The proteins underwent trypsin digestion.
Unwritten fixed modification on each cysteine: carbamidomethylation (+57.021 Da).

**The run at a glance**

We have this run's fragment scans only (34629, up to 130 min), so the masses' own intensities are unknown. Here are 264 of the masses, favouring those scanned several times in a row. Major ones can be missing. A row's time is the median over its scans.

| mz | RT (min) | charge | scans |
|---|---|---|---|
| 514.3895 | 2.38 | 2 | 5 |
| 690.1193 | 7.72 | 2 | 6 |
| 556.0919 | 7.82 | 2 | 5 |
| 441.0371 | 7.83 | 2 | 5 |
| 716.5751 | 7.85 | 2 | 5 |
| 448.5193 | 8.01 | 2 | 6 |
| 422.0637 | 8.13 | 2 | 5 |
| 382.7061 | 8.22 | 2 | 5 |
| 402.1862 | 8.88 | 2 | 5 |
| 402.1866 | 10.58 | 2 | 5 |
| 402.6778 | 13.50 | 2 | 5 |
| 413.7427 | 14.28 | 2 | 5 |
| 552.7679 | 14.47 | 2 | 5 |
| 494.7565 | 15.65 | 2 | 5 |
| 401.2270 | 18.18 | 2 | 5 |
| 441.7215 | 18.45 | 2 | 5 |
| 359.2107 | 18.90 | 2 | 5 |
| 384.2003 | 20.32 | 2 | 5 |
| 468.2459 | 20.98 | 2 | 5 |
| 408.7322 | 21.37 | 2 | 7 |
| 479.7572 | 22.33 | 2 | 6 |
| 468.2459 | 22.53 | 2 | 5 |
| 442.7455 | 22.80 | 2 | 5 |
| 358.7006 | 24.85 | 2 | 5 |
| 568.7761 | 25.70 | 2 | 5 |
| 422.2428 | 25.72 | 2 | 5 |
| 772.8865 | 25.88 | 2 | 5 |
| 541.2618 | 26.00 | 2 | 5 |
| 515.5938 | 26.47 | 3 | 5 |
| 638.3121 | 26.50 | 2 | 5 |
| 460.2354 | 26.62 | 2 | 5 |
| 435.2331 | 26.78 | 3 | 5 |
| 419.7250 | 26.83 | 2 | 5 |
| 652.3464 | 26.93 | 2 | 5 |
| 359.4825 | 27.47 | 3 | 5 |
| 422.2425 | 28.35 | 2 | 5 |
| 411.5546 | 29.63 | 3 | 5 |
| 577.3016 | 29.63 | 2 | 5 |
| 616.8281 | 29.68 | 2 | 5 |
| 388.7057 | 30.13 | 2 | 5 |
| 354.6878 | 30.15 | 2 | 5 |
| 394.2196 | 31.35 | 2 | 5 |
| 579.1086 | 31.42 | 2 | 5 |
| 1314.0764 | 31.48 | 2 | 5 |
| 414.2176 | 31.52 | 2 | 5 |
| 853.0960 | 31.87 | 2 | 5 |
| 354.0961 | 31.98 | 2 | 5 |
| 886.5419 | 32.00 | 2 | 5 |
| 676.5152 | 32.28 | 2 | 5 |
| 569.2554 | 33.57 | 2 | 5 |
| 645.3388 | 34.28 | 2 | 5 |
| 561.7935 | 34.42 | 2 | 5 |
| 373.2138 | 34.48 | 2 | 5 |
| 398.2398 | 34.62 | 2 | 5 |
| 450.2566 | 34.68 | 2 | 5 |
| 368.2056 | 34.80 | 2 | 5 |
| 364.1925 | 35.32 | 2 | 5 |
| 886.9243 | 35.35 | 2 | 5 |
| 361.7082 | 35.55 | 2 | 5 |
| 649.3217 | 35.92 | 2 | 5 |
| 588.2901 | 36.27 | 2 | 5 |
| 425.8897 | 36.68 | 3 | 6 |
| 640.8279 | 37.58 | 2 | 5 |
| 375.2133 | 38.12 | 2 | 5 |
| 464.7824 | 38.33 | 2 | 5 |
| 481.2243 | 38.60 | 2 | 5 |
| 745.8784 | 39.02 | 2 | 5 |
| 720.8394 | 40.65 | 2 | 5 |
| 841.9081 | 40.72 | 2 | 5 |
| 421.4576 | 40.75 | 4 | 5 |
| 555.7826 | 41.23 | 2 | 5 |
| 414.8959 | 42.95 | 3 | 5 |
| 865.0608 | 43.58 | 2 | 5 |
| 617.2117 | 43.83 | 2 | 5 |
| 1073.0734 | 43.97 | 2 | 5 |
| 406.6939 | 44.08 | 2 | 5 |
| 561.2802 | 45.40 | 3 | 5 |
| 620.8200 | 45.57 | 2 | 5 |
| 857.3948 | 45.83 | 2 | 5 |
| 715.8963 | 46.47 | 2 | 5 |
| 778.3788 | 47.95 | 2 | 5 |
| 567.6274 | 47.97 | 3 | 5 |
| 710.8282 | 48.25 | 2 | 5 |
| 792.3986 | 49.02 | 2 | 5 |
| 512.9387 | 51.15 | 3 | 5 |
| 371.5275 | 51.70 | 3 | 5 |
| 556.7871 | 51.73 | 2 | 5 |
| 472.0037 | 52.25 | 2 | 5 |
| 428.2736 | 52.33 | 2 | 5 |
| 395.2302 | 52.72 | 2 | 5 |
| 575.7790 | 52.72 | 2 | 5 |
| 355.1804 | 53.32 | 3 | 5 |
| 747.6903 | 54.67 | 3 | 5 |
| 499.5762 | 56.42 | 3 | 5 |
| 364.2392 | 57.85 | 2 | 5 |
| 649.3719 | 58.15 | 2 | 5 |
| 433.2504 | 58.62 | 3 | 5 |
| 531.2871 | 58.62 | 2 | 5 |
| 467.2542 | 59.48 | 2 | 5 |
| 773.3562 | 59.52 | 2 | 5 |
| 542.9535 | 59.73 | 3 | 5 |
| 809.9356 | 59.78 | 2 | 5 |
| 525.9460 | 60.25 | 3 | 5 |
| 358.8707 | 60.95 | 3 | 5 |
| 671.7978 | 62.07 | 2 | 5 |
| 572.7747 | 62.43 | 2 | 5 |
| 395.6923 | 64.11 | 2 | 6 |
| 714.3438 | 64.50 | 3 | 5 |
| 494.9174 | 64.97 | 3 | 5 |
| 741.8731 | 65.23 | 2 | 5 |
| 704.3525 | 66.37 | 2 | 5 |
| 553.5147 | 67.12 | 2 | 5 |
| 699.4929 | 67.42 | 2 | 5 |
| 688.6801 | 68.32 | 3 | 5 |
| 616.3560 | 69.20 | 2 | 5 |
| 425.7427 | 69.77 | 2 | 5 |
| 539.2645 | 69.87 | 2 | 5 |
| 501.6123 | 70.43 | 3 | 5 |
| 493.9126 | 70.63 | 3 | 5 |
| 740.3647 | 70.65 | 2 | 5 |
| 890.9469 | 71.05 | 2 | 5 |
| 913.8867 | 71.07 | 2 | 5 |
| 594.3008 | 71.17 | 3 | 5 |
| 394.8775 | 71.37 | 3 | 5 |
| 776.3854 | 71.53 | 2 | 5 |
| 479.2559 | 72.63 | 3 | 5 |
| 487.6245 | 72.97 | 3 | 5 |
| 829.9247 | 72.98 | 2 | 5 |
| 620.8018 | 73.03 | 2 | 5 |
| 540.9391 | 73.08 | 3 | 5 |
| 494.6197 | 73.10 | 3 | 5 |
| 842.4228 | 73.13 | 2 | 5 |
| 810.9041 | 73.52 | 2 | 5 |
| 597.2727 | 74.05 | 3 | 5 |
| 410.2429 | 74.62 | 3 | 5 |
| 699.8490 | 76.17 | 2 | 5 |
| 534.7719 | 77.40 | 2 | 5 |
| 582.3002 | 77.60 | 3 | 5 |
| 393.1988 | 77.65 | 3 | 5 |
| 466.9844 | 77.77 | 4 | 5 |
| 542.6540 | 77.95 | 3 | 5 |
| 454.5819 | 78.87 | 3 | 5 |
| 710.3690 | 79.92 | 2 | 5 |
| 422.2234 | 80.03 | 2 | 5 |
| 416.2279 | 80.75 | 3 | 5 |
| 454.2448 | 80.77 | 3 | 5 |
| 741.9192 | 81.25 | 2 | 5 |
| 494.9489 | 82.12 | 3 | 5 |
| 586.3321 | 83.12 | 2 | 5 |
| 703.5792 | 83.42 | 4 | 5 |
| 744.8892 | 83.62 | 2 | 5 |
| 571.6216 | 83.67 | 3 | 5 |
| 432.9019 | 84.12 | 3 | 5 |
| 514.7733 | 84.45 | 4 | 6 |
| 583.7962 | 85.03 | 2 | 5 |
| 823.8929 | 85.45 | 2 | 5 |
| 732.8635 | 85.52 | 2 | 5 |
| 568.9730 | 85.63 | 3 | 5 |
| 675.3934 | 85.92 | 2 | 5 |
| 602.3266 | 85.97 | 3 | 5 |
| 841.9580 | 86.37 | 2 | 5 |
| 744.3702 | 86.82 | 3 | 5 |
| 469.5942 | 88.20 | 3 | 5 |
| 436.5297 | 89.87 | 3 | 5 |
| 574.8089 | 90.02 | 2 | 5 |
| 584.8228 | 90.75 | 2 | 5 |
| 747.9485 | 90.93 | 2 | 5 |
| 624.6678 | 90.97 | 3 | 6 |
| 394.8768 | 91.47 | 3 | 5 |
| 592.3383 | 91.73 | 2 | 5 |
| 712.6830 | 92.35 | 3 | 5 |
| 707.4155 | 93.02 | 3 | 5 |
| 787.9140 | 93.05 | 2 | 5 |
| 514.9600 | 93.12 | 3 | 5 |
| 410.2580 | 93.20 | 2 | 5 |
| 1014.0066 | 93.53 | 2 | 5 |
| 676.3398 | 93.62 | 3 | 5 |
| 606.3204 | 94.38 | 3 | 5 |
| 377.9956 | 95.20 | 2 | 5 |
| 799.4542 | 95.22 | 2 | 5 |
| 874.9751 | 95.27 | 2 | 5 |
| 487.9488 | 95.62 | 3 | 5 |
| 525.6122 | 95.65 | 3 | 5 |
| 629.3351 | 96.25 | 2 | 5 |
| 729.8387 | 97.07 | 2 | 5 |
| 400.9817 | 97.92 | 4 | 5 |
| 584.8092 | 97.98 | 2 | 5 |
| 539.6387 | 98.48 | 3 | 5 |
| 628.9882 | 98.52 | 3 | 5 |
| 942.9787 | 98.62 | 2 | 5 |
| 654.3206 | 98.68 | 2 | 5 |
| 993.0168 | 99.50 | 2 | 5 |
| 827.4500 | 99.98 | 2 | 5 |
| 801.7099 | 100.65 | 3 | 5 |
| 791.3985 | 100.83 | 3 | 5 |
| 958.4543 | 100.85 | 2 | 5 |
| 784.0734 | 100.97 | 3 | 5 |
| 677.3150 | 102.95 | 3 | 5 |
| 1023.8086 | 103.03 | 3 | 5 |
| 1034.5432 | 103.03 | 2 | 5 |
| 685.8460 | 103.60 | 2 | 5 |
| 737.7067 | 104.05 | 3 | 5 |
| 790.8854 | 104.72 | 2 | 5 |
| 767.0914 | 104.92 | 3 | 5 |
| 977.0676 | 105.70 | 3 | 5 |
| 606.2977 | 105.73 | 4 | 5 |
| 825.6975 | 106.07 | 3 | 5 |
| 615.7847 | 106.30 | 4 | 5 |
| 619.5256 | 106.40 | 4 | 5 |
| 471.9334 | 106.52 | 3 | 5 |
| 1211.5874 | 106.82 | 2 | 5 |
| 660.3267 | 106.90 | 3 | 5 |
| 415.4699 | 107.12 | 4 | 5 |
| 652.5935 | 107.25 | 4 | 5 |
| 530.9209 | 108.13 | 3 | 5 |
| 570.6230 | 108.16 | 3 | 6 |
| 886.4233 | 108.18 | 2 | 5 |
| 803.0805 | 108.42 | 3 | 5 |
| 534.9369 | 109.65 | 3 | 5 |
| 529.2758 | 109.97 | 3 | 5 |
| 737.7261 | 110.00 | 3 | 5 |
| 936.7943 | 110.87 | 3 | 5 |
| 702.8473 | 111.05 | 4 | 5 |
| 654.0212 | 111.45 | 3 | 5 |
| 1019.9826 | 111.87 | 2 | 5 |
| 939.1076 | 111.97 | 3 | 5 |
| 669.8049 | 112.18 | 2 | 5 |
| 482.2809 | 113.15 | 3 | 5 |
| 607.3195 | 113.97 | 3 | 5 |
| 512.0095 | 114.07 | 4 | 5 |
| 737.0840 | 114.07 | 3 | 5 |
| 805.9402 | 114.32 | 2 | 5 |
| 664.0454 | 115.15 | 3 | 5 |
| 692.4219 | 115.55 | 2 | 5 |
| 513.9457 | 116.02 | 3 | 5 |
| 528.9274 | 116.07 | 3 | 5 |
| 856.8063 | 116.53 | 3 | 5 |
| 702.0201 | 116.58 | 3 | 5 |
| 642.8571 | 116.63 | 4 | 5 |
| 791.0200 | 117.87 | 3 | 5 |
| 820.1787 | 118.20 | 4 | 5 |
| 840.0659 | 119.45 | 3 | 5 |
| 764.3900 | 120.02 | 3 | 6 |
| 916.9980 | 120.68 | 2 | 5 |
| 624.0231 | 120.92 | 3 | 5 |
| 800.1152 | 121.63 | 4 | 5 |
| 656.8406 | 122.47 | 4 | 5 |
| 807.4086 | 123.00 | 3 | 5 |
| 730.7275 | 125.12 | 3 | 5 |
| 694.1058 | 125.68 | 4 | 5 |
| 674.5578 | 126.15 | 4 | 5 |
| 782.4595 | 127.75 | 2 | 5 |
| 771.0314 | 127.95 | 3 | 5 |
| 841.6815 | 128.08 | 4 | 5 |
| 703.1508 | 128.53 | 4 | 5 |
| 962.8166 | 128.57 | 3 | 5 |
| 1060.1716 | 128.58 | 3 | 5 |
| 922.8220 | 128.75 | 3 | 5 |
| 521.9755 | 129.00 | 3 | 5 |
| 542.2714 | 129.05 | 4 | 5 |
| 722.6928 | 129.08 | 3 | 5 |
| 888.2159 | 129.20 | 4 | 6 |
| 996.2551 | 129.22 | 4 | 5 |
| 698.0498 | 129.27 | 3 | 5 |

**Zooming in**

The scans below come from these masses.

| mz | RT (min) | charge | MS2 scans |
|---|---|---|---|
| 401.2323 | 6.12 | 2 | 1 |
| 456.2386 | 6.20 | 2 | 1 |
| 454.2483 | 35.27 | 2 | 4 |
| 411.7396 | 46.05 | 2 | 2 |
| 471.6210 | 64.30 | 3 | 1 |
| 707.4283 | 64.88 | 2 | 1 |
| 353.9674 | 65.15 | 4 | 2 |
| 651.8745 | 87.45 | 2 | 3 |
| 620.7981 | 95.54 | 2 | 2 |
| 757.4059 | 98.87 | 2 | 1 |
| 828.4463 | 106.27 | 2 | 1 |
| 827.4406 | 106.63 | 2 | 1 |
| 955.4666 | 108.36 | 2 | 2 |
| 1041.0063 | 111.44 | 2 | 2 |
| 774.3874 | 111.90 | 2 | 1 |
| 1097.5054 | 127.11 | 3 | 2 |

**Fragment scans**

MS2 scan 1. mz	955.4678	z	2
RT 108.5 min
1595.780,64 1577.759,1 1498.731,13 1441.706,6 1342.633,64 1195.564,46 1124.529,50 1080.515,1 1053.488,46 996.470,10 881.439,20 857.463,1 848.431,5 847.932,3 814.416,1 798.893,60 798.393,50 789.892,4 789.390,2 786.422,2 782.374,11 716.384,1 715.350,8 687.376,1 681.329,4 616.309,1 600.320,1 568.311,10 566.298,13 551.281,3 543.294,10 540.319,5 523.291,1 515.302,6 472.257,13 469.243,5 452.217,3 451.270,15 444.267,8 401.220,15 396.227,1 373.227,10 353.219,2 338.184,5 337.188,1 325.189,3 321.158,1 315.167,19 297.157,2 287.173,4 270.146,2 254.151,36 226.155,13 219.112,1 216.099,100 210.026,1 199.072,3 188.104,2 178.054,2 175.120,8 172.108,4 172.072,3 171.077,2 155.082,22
Fragment ions:
216.099 b2
1595.780 y15
1342.633 y12
798.893 y15++ iso1
798.393 y15++
1124.529 y10
1195.564 y11
1053.488 y9
254.151 int VPG
155.082 int PG
881.439 y7
315.167 b3
451.270 y3
401.220 int PGVF
472.257 int PGVFA
1498.731 y14
566.298 y4
782.374 y6
543.294 int PGVFAA
996.470 y8
568.311 b6
175.120 y1
1441.706 y13
469.243 b5
848.431 y16++ iso1
540.319 a6
338.184 y2
681.329 y5
287.173 a3
452.217 b5-NH3
847.932 y16++
199.072 b2-NH3
551.281 b6-NH3
188.104 a2
353.219 int VPGV
789.390 y15-H2O++
297.157 b3-H2O
786.422 b8
1577.759 y15-H2O
321.158 y2-NH3
219.112 int FA
857.463 b9
First choice: TNVPGVFAAGDVTDDIYR [confident, 99%]

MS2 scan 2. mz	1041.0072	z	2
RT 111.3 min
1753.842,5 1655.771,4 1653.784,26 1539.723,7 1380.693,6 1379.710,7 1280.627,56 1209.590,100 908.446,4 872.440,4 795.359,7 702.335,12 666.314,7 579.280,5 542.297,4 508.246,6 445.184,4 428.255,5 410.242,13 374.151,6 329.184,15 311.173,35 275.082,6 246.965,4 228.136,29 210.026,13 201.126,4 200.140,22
Fragment ions:
1209.590 y11
1280.627 y12
311.173 b3-H2O
228.136 b2
1653.784 y15
200.140 a2
329.184 b3
410.242 b4-H2O
702.335 b6
666.314 y6
1539.723 y14
1379.710 y13
795.359 y7
275.082 int NC
508.246 y4
374.151 int VNC
428.255 b4
579.280 y5
872.440 b8
908.446 y8
201.126 int TV
542.297 b5
First choice: NITVNCVAPGFIESAMTEK [confident, 99%]

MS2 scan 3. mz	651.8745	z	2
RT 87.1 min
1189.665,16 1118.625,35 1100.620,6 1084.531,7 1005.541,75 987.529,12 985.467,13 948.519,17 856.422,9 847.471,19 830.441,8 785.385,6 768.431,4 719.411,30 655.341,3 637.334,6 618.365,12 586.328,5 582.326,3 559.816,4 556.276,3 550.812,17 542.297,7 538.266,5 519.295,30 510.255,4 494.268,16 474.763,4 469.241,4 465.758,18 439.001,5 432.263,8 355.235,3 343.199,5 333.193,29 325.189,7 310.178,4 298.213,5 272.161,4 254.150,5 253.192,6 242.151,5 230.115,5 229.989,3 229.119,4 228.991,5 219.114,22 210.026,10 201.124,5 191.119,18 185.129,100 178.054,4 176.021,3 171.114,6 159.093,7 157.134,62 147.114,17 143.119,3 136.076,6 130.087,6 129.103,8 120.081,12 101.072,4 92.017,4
Fragment ions:
185.129 b2
1005.541 y9
157.134 a2
1118.625 y10
519.295 y4
719.411 y6
333.193 y2
847.471 y7
465.758 y8-H2O++
147.114 y1
948.519 y8
550.812 y10-H2O++
494.268 y9-H2O++
1189.665 y11
987.529 y9-H2O
618.365 y5
830.441 y7-NH3
432.263 y3
129.103 y1-H2O
159.093 W immonium
171.114 int LG
1100.620 y10-H2O
130.087 y1-NH3
298.213 b3
586.328 y11-H2O++
242.151 int ALG
230.115 int TQ
254.150 int LGT-H2O
343.199 int ALGT
201.124 int TV
272.161 int LGT
474.763 y8++
559.816 y10++
101.072 Q immonium
143.119 int LG-CO
355.235 b4
First choice: IALGTQTVSVWK [confident, 99%]

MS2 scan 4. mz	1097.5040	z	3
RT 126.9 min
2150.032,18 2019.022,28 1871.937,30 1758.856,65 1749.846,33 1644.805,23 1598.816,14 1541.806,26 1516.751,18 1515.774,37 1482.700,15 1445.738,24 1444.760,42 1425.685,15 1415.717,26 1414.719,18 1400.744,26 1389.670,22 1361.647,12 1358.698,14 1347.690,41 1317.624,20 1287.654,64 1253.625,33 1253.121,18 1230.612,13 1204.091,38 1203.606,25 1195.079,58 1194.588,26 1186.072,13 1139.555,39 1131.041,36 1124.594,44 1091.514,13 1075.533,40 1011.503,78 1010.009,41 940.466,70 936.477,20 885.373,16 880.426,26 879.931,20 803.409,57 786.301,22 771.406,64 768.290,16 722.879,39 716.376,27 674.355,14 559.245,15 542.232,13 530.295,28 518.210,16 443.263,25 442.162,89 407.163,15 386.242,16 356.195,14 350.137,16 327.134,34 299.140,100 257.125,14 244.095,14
Fragment ions:
299.140 a2
442.162 b3
1011.503 y10
940.466 y9
1758.856 y16
1287.654 y12
1195.079 y21-NH3++
803.409 y8
1124.594 y11
1010.009 y18++
1075.533 y19++
1139.555 y20++
1515.774 y14
1131.041 y20-NH3++
327.134 b2
1253.625 y22++ iso1
1871.937 y17
2019.022 y18
530.295 y6
716.376 y7
1194.588 y21-H2O++
880.426 y16++ iso1
1400.744 y13
443.263 y5
1644.805 y15
786.301 b7
1389.670 y25++
936.477 y17++
879.931 y16++
2150.032 y19
1253.121 y22++
885.373 b8
768.290 b7-H2O
386.242 y4
350.137 int YDA
1482.700 y27++
257.125 int QQ
244.095 int NE
356.195 int VQQ
1091.514 precursor-H2O+++
First choice: YYDAGSEVQQMFINEDIYLAHSWSGPAAK [confident, 99%]

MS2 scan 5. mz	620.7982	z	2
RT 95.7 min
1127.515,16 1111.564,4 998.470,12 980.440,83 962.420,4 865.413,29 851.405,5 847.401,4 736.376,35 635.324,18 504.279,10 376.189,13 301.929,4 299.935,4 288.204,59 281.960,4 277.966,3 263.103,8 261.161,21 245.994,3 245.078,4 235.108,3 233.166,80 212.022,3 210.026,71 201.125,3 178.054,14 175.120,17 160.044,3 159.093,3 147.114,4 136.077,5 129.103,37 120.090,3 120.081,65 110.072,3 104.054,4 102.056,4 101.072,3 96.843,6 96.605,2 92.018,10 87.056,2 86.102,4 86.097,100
Fragment ions:
86.097 L/I immonium
980.440 y8
233.166 a2
120.081 F immonium
288.204 y2
736.376 y6
865.413 y7
261.161 b2
635.324 y5
175.120 y1
1127.515 y9
376.189 b3
504.279 y4
263.103 int FD
104.054 M immonium
962.420 y8-H2O
847.401 y7-H2O
102.056 E immonium
245.078 int DE
235.108 int FD-CO
First choice: LFDETMTDLR [confident, 99%]

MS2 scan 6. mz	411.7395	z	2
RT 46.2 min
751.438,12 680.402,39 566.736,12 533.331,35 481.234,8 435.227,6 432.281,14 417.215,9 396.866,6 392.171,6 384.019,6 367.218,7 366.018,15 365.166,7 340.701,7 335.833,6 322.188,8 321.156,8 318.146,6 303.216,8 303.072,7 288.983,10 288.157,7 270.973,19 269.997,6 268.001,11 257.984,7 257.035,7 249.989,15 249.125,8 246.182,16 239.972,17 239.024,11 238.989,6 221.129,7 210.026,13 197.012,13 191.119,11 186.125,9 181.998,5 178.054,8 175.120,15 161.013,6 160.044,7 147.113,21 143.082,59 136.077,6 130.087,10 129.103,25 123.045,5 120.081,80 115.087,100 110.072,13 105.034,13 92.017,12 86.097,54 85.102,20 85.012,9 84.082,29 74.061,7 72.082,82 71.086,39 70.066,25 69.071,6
Fragment ions:
115.087 a2
72.082 V immonium
120.081 F immonium
143.082 b2
680.402 y6
533.331 y5
84.082 K-NH3 immonium
129.103 y1-H2O
147.113 y1
246.182 y2
432.281 y4
751.438 y7
130.087 y1-NH3
249.125 int FT
367.218 y7-H2O++
288.157 int TSV
74.061 T immonium
340.701 y6++
221.129 int FT-CO
435.227 int FTSV
First choice: AAFTSVVK [confident, 99%]

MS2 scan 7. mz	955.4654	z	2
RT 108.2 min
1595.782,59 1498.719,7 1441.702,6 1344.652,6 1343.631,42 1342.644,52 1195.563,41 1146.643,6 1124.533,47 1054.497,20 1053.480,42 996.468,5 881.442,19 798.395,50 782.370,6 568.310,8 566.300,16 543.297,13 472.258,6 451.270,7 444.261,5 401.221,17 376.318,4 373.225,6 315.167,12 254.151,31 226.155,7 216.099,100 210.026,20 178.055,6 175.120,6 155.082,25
Same precursor as scan 1 and at about the same time. Shared peaks include scan 1's y9, y10, y11, y12, y13, y14, y15 and y15++.
Fragment ions:
216.099 b2
1595.782 y15
1342.644 y12
798.395 y15++
1124.533 y10
1053.480 y9
1195.563 y11
254.151 int VPG
155.082 int PG
881.442 y7
401.221 int PGVF
566.300 y4
543.297 int PGVFAA
315.167 b3
568.310 b6
451.270 y3
1498.719 y14
472.258 int PGVFA
1441.702 y13
175.120 y1
782.370 y6
1344.652 b14
996.468 y8
First choice: TNVPGVFAAGDVTDDIYR [confident, 99%]

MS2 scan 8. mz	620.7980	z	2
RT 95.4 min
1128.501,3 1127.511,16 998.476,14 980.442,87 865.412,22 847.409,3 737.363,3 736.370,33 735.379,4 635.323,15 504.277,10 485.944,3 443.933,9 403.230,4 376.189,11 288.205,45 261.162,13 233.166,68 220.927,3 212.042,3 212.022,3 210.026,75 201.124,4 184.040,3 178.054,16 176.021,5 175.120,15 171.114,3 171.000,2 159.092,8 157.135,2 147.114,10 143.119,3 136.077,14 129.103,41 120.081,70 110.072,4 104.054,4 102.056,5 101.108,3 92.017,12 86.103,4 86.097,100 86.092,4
The same precursor as scan 5 and at about the same time. The peaks in common include that scan's y1, y2, y4, y5, y6, y7, y8 and y9.
Fragment ions:
86.097 L/I immonium
980.442 y8
120.081 F immonium
233.166 a2
288.205 y2
736.370 y6
865.412 y7
1127.511 y9
635.323 y5
175.120 y1
261.162 b2
376.189 b3
504.277 y4
102.056 E immonium
104.054 M immonium
403.230 y3
847.409 y7-H2O
First choice: LFDETMTDLR [confident, 99%]

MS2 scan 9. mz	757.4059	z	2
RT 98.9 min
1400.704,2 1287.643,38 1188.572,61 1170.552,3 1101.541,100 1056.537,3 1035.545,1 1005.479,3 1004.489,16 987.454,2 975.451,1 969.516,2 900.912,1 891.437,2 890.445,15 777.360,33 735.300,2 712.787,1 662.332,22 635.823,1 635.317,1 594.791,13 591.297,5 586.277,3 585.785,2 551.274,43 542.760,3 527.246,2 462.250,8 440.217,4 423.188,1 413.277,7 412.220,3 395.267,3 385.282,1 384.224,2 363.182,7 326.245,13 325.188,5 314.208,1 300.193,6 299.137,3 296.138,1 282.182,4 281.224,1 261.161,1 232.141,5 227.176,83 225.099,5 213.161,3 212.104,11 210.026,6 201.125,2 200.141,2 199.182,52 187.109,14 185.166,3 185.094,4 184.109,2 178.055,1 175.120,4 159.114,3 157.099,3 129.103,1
Fragment ions:
1101.541 y10
227.176 b2
1188.572 y11
199.182 a2
551.274 y10++
1287.643 y12
777.360 y7
662.332 y6
1004.489 y9
890.445 y8
187.109 int VS
594.791 y11++
326.245 b3
212.104 int PN
462.250 y4
363.182 y3
413.277 b4
300.193 int LVS
325.188 int PNI
591.297 y5
232.141 y2
282.182 int LVS-H2O
440.217 int PNID
175.120 y1
185.094 int SP
213.161 int LV
159.114 int VS-CO
586.277 y11-NH3++
157.099 int SP-CO
542.760 y10-NH3++
395.267 b4-H2O
185.166 int LV-CO
1170.552 y11-H2O
299.137 int SPN
412.220 int SPNI
585.785 y11-H2O++
184.109 int PN-CO
987.454 y9-NH3
635.823 y12-H2O++ iso1
1035.545 b10-NH3
385.282 a4
635.317 y12-H2O++
First choice: LLVSPNIDAEVMGR [confident, 99%]

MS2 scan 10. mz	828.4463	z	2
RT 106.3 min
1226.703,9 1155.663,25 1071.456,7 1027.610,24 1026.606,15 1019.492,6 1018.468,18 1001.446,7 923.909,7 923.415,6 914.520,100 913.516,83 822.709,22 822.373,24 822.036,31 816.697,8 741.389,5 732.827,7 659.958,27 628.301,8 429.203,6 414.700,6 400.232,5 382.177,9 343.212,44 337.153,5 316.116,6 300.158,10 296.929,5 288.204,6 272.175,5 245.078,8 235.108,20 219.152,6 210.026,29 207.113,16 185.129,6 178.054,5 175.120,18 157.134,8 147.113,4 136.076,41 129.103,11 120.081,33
Fragment ions:
914.520 y8 iso1
913.516 y8
1027.610 y9 iso1
175.120 y1
1026.606 y9
300.158 b3
628.301 b6
157.134 a2
429.203 b4
316.116 int DEA
185.129 b2
288.204 y2
741.389 b7
First choice: ALDEAQLPQLASELR with an M+2 precursor [confident, 99%]

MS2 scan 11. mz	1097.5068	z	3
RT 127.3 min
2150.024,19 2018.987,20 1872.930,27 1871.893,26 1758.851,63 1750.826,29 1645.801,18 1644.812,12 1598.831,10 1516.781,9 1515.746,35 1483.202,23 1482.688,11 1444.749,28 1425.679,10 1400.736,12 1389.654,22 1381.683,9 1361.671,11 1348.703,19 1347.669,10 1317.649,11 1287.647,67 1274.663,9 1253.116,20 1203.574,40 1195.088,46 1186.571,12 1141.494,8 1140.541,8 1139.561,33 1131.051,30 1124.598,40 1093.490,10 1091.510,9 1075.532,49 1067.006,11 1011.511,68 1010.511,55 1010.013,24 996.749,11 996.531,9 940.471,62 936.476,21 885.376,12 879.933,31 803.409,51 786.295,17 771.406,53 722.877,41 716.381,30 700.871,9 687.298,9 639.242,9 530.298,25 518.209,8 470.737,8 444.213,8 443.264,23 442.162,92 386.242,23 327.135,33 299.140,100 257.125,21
Same precursor as scan 4 and at about the same time. Recurring here: scan 4's y18, y18++, y19, y19++, y20++, y22++, y25++ and y27++.
Fragment ions:
299.140 a2
442.162 b3
1011.511 y10
1287.647 y12
1758.851 y16
940.471 y9
1010.511 y18++ iso1
803.409 y8
1075.532 y19++
1195.088 y21-NH3++
1203.574 y21++
1124.598 y11
1515.746 y14
1139.561 y20++
327.135 b2
879.933 y16++
716.381 y7
1131.051 y20-NH3++
530.298 y6
1010.013 y18++
386.242 y4
443.264 y5
1389.654 y25++
257.125 int QQ
936.476 y17++
2018.987 y18
1253.116 y22++
2150.024 y19
1645.801 y15 iso1
786.295 b7
885.376 b8
1644.812 y15
1400.736 y13
1482.688 y27++
1067.006 y19-NH3++
1317.649 y23++
639.242 b6-H2O
1091.510 precursor-H2O+++
700.871 y13++
470.737 y9++
444.213 int SEVQ
1141.494 b10
First choice: YYDAGSEVQQMFINEDIYLAHSWSGPAAK [confident, 99%]

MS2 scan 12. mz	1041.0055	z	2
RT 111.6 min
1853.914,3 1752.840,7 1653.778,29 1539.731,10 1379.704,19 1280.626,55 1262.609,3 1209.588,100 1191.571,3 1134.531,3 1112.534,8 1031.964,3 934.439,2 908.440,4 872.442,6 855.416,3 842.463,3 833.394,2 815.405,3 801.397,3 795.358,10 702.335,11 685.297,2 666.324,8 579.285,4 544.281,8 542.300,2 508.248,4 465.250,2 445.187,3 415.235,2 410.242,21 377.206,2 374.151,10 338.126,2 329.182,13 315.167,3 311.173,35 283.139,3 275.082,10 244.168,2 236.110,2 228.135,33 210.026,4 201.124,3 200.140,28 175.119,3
Same precursor as scan 2 and at about the same time. Shared peaks include scan 2's y6, y7, y8, y11, y12, y13, y14 and y15.
Fragment ions:
1209.588 y11
1280.626 y12
311.173 b3-H2O
228.135 b2
1653.778 y15
200.140 a2
410.242 b4-H2O
1379.704 y13
329.182 b3
702.335 b6
795.358 y7
275.082 int NC
1539.731 y14
374.151 int VNC
666.324 y6
1112.534 y10
544.281 int PGFIE
1752.840 y16
872.442 b8
508.248 y4
908.440 y8
579.285 y5
445.187 int NCVA
1262.609 y12-H2O
201.124 int TV
1191.571 y11-H2O
1853.914 y17
855.416 b8-NH3
315.167 int TVN
801.397 b7
415.235 int PGFI
685.297 b6-NH3
542.300 b5
377.206 y3
First choice: NITVNCVAPGFIESAMTEK [confident, 99%]

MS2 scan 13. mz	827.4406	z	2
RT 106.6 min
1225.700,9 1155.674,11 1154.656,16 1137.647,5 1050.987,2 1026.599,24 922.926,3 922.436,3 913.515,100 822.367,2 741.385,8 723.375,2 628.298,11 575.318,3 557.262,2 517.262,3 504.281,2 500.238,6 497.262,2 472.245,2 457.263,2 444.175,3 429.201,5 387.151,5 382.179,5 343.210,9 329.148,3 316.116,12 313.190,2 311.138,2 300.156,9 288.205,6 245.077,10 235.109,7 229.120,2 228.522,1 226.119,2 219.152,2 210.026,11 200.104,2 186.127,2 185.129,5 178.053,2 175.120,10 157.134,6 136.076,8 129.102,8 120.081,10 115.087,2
Fragment ions:
913.515 y8
1026.599 y9
1154.656 y10
316.116 int DEA
628.298 b6
245.077 int DE
175.120 y1
300.156 b3
1225.700 y11
741.385 b7
157.134 a2
500.238 b5
288.205 y2
185.129 b2
429.201 b4
444.175 int DEAQ
575.318 y5
329.148 int EAQ
311.138 int EAQ-H2O
504.281 y4
457.263 y8++
723.375 b7-H2O
200.104 int AQ
226.119 int PQ
313.190 int AQL
472.245 a5
229.120 int LD
First choice: ALDEAQLPQLASELR [confident, 99%]

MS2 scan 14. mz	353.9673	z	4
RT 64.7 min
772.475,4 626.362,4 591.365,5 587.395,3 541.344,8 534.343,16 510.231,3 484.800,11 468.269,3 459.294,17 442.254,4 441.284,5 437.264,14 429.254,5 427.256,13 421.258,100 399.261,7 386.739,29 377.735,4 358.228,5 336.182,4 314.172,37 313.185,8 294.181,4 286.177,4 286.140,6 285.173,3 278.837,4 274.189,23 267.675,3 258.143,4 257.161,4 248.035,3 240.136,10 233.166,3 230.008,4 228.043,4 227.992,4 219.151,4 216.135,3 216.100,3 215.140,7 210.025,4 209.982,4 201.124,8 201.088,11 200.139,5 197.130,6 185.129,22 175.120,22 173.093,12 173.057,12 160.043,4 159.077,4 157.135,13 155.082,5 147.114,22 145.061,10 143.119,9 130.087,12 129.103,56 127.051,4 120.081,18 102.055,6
Fragment ions:
129.103 y1-H2O
314.172 b3
386.739 y8++
185.129 b2
147.114 y1
459.294 y4
437.264 y9++
157.135 a2
427.256 b4
130.087 y1-NH3
484.800 y10-H2O++
541.344 y11-H2O++
399.261 a4
102.055 E immonium
358.228 y7++
441.284 y4-H2O
286.177 a3
377.735 y8-H2O++
257.161 int GAK
772.475 y8
216.100 int TGG
587.395 y5
First choice: IAEILTGGAKPSKK [confident, 99%]

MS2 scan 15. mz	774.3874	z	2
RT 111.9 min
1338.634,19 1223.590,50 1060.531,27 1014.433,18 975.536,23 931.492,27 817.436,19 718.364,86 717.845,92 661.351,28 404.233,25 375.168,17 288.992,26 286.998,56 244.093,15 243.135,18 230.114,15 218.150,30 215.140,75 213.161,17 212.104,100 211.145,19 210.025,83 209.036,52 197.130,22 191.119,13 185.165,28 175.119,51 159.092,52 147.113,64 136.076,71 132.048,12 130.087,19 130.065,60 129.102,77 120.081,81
Fragment ions:
717.845 y11++
718.364 y5
129.102 y1-H2O
136.076 Y immonium
147.113 y1
159.092 W immonium
1223.590 y9
218.150 y2
931.492 y7
1060.531 y8
404.233 y3
817.436 y6
130.087 y1-NH3
211.145 b2
375.168 int PNY
First choice: IPNYENVWQWAK [confident, 99%]

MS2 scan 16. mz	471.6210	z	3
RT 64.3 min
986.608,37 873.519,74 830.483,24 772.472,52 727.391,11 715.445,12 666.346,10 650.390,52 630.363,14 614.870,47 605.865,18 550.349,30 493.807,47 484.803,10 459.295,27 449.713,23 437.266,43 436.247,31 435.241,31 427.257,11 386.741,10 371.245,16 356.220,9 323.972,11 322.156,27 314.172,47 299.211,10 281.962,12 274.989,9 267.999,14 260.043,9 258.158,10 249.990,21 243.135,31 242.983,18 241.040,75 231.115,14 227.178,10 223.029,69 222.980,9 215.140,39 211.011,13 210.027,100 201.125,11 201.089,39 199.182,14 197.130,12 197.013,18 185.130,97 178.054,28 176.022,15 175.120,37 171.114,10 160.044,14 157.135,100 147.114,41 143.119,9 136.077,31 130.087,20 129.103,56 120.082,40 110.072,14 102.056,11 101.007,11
The same neutral mass as scan 14, at another charge and at about the same time. The peaks in common include that scan's b2, b3, b4, y1, y4, y8, y8++ and y9++.
Fragment ions:
157.135 a2
185.130 b2
873.519 y9
129.103 y1-H2O
772.472 y8
650.390 y13++
614.870 y12++
493.807 y10++
314.172 b3
437.266 y9++
147.114 y1
215.140 int LT
201.089 int AE
986.608 y10
243.135 int EI
550.349 y11++
459.295 y4
130.087 y1-NH3
605.865 y12-H2O++
199.182 int IL-CO
197.130 int LT-H2O
715.445 y7
102.056 E immonium
427.257 b4
484.803 y10-H2O++
386.741 y8++
227.178 int IL
356.220 int EIL
First choice: IAEILTGGAKPSKK [confident, 99%]

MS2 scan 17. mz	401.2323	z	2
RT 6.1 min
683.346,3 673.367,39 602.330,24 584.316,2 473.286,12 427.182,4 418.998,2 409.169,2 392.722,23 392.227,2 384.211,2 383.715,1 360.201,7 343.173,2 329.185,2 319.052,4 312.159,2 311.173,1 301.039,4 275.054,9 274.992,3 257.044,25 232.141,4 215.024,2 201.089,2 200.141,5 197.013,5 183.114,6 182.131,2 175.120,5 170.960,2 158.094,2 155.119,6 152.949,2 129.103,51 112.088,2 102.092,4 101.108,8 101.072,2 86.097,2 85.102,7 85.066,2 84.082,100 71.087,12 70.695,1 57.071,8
Fragment ions:
84.082 K-NH3 immonium
673.367 y6
602.330 y5
392.722 precursor-NH3++
473.286 y4
101.108 a1
360.201 y3
183.114 b2-NH3
200.141 b2
175.120 y1
232.141 y2
329.185 b3
343.173 y3-NH3
86.097 L/I immonium
182.131 b2-H2O
158.094 y1-NH3
584.316 y5-H2O
392.227 precursor-H2O++
312.159 b3-NH3
101.072 Q immonium
112.088 R-NH3 immonium
311.173 b3-H2O
First choice: KAEIQGR [confident, 99%]

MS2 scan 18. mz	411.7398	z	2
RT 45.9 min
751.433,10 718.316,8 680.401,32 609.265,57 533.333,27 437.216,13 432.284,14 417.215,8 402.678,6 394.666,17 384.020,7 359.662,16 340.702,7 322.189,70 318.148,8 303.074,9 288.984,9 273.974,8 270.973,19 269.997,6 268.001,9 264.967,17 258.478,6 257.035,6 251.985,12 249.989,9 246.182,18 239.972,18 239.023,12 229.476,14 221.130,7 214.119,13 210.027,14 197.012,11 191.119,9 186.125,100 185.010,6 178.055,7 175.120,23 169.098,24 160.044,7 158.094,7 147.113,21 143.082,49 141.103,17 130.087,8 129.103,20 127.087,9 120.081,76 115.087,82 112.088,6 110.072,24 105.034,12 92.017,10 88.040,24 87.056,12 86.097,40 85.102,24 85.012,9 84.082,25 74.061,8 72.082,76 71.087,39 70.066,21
The same precursor as scan 6 and at about the same time. Recurring here: scan 6's b2, y1, y2, y4, y5, y6, y6++ and y7.
Fragment ions:
115.087 a2
72.082 V immonium
120.081 F immonium
143.082 b2
680.401 y6
533.333 y5
84.082 K-NH3 immonium
147.113 y1
129.103 y1-H2O
246.182 y2
432.284 y4
751.433 y7
130.087 y1-NH3
74.061 T immonium
340.702 y6++
First choice: AAFTSVVK [confident, 99%]

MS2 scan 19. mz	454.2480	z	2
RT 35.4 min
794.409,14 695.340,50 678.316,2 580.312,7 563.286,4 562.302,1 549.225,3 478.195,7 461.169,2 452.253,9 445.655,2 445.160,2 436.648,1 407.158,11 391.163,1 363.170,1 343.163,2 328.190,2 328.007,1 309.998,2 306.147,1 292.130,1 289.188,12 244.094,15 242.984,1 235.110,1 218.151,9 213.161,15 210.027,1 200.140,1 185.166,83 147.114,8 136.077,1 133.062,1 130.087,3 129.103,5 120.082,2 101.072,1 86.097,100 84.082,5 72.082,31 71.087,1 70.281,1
Fragment ions:
86.097 L/I immonium
185.166 a2
695.340 y6
72.082 V immonium
213.161 b2
244.094 int DQ
794.409 y7
289.188 y3
407.158 int DQY
452.253 y4
218.151 y2
147.114 y1
580.312 y5
478.195 int DQYA
129.103 y1-H2O
84.082 K-NH3 immonium
563.286 y5-NH3
130.087 y1-NH3
343.163 int VDQ
678.316 y6-NH3
328.190 b3
136.077 Y immonium
363.170 int QYA
235.110 int YA
101.072 Q immonium
306.147 int YAA
200.140 y2-H2O
292.130 int QY
First choice: LVDQYAAK [confident, 99%]

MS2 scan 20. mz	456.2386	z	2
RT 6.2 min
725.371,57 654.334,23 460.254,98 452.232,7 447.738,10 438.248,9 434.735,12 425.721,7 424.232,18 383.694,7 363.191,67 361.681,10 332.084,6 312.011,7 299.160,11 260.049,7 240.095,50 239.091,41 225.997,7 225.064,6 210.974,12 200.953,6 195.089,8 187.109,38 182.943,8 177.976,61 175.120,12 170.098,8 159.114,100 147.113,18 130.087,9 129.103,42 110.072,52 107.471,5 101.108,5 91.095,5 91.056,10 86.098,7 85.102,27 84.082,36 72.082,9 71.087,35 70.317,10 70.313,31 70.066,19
Fragment ions:
159.114 a2
460.254 y4
363.191 y7++
725.371 y7
110.072 H immonium
187.109 b2
654.334 y6
70.066 P immonium
424.232 a5
175.120 y1
299.160 y5++
72.082 V immonium
195.089 int GH
452.232 b5
First choice: SVAGHPTSR [likely, 80%]

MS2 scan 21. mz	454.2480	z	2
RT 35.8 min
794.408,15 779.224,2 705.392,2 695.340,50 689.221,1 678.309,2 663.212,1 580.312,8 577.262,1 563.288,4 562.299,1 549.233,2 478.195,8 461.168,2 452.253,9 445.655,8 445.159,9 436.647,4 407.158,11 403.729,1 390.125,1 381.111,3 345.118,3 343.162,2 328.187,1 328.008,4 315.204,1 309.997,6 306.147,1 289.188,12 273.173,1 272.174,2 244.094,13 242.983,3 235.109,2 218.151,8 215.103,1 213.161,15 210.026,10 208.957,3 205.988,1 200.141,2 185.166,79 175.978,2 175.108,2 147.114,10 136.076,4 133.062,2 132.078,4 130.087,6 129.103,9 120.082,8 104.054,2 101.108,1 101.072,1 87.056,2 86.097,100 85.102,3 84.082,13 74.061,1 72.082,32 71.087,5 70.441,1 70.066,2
Same precursor as scan 19 and at about the same time. The peaks in common include scan 19's b3, y1, y2, y3, y4, y5, y6 and y7.
Fragment ions:
86.097 L/I immonium
185.166 a2
695.340 y6
72.082 V immonium
794.408 y7
213.161 b2
84.082 K-NH3 immonium
244.094 int DQ
289.188 y3
407.158 int DQY
147.114 y1
129.103 y1-H2O
452.253 y4
478.195 int DQYA
218.151 y2
580.312 y5
130.087 y1-NH3
563.288 y5-NH3
136.076 Y immonium
343.162 int VDQ
200.141 y2-H2O
678.309 y6-NH3
235.109 int YA
101.072 Q immonium
306.147 int YAA
101.108 K immonium
215.103 int VD
328.187 b3
First choice: LVDQYAAK [confident, 99%]

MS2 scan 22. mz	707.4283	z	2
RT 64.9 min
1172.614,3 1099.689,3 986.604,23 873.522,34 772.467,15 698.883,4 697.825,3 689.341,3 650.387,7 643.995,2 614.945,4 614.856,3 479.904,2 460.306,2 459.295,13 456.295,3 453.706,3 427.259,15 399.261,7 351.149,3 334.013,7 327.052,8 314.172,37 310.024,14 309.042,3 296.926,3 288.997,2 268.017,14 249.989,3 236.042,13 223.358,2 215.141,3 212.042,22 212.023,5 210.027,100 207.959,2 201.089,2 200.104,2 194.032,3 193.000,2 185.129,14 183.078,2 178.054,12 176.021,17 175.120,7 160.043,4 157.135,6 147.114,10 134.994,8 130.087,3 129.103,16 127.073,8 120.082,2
Fragment ions:
314.172 b3
873.522 y9
986.604 y10
129.103 y1-H2O
427.259 b4
772.467 y8
185.129 b2
459.295 y4
147.114 y1
650.387 y13++
399.261 a4
157.135 a2
130.087 y1-NH3
1099.689 y11
First choice: IAEILTGGAKPSKK with an M+1 precursor [confident, 99%]

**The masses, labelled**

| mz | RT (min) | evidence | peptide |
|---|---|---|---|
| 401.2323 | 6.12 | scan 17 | KAEIQGR |
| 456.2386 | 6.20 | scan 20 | SVAGHPTSR (uncertain) |
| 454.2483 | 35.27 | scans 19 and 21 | LVDQYAAK |
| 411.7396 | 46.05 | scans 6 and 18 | AAFTSVVK |
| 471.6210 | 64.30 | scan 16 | IAEILTGGAKPSKK |
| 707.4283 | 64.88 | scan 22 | IAEILTGGAKPSKK with an M+1 precursor |
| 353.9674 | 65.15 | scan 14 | IAEILTGGAKPSKK |
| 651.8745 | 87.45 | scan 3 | IALGTQTVSVWK |
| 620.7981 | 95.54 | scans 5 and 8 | LFDETMTDLR |
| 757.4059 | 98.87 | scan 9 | LLVSPNIDAEVMGR |
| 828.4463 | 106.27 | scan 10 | ALDEAQLPQLASELR with an M+2 precursor |
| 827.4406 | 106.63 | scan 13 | ALDEAQLPQLASELR |
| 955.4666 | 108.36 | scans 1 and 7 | TNVPGVFAAGDVTDDIYR |
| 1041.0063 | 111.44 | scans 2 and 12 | NITVNCVAPGFIESAMTEK |
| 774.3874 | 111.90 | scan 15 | IPNYENVWQWAK |
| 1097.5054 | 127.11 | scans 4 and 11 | YYDAGSEVQQMFINEDIYLAHSWSGPAAK |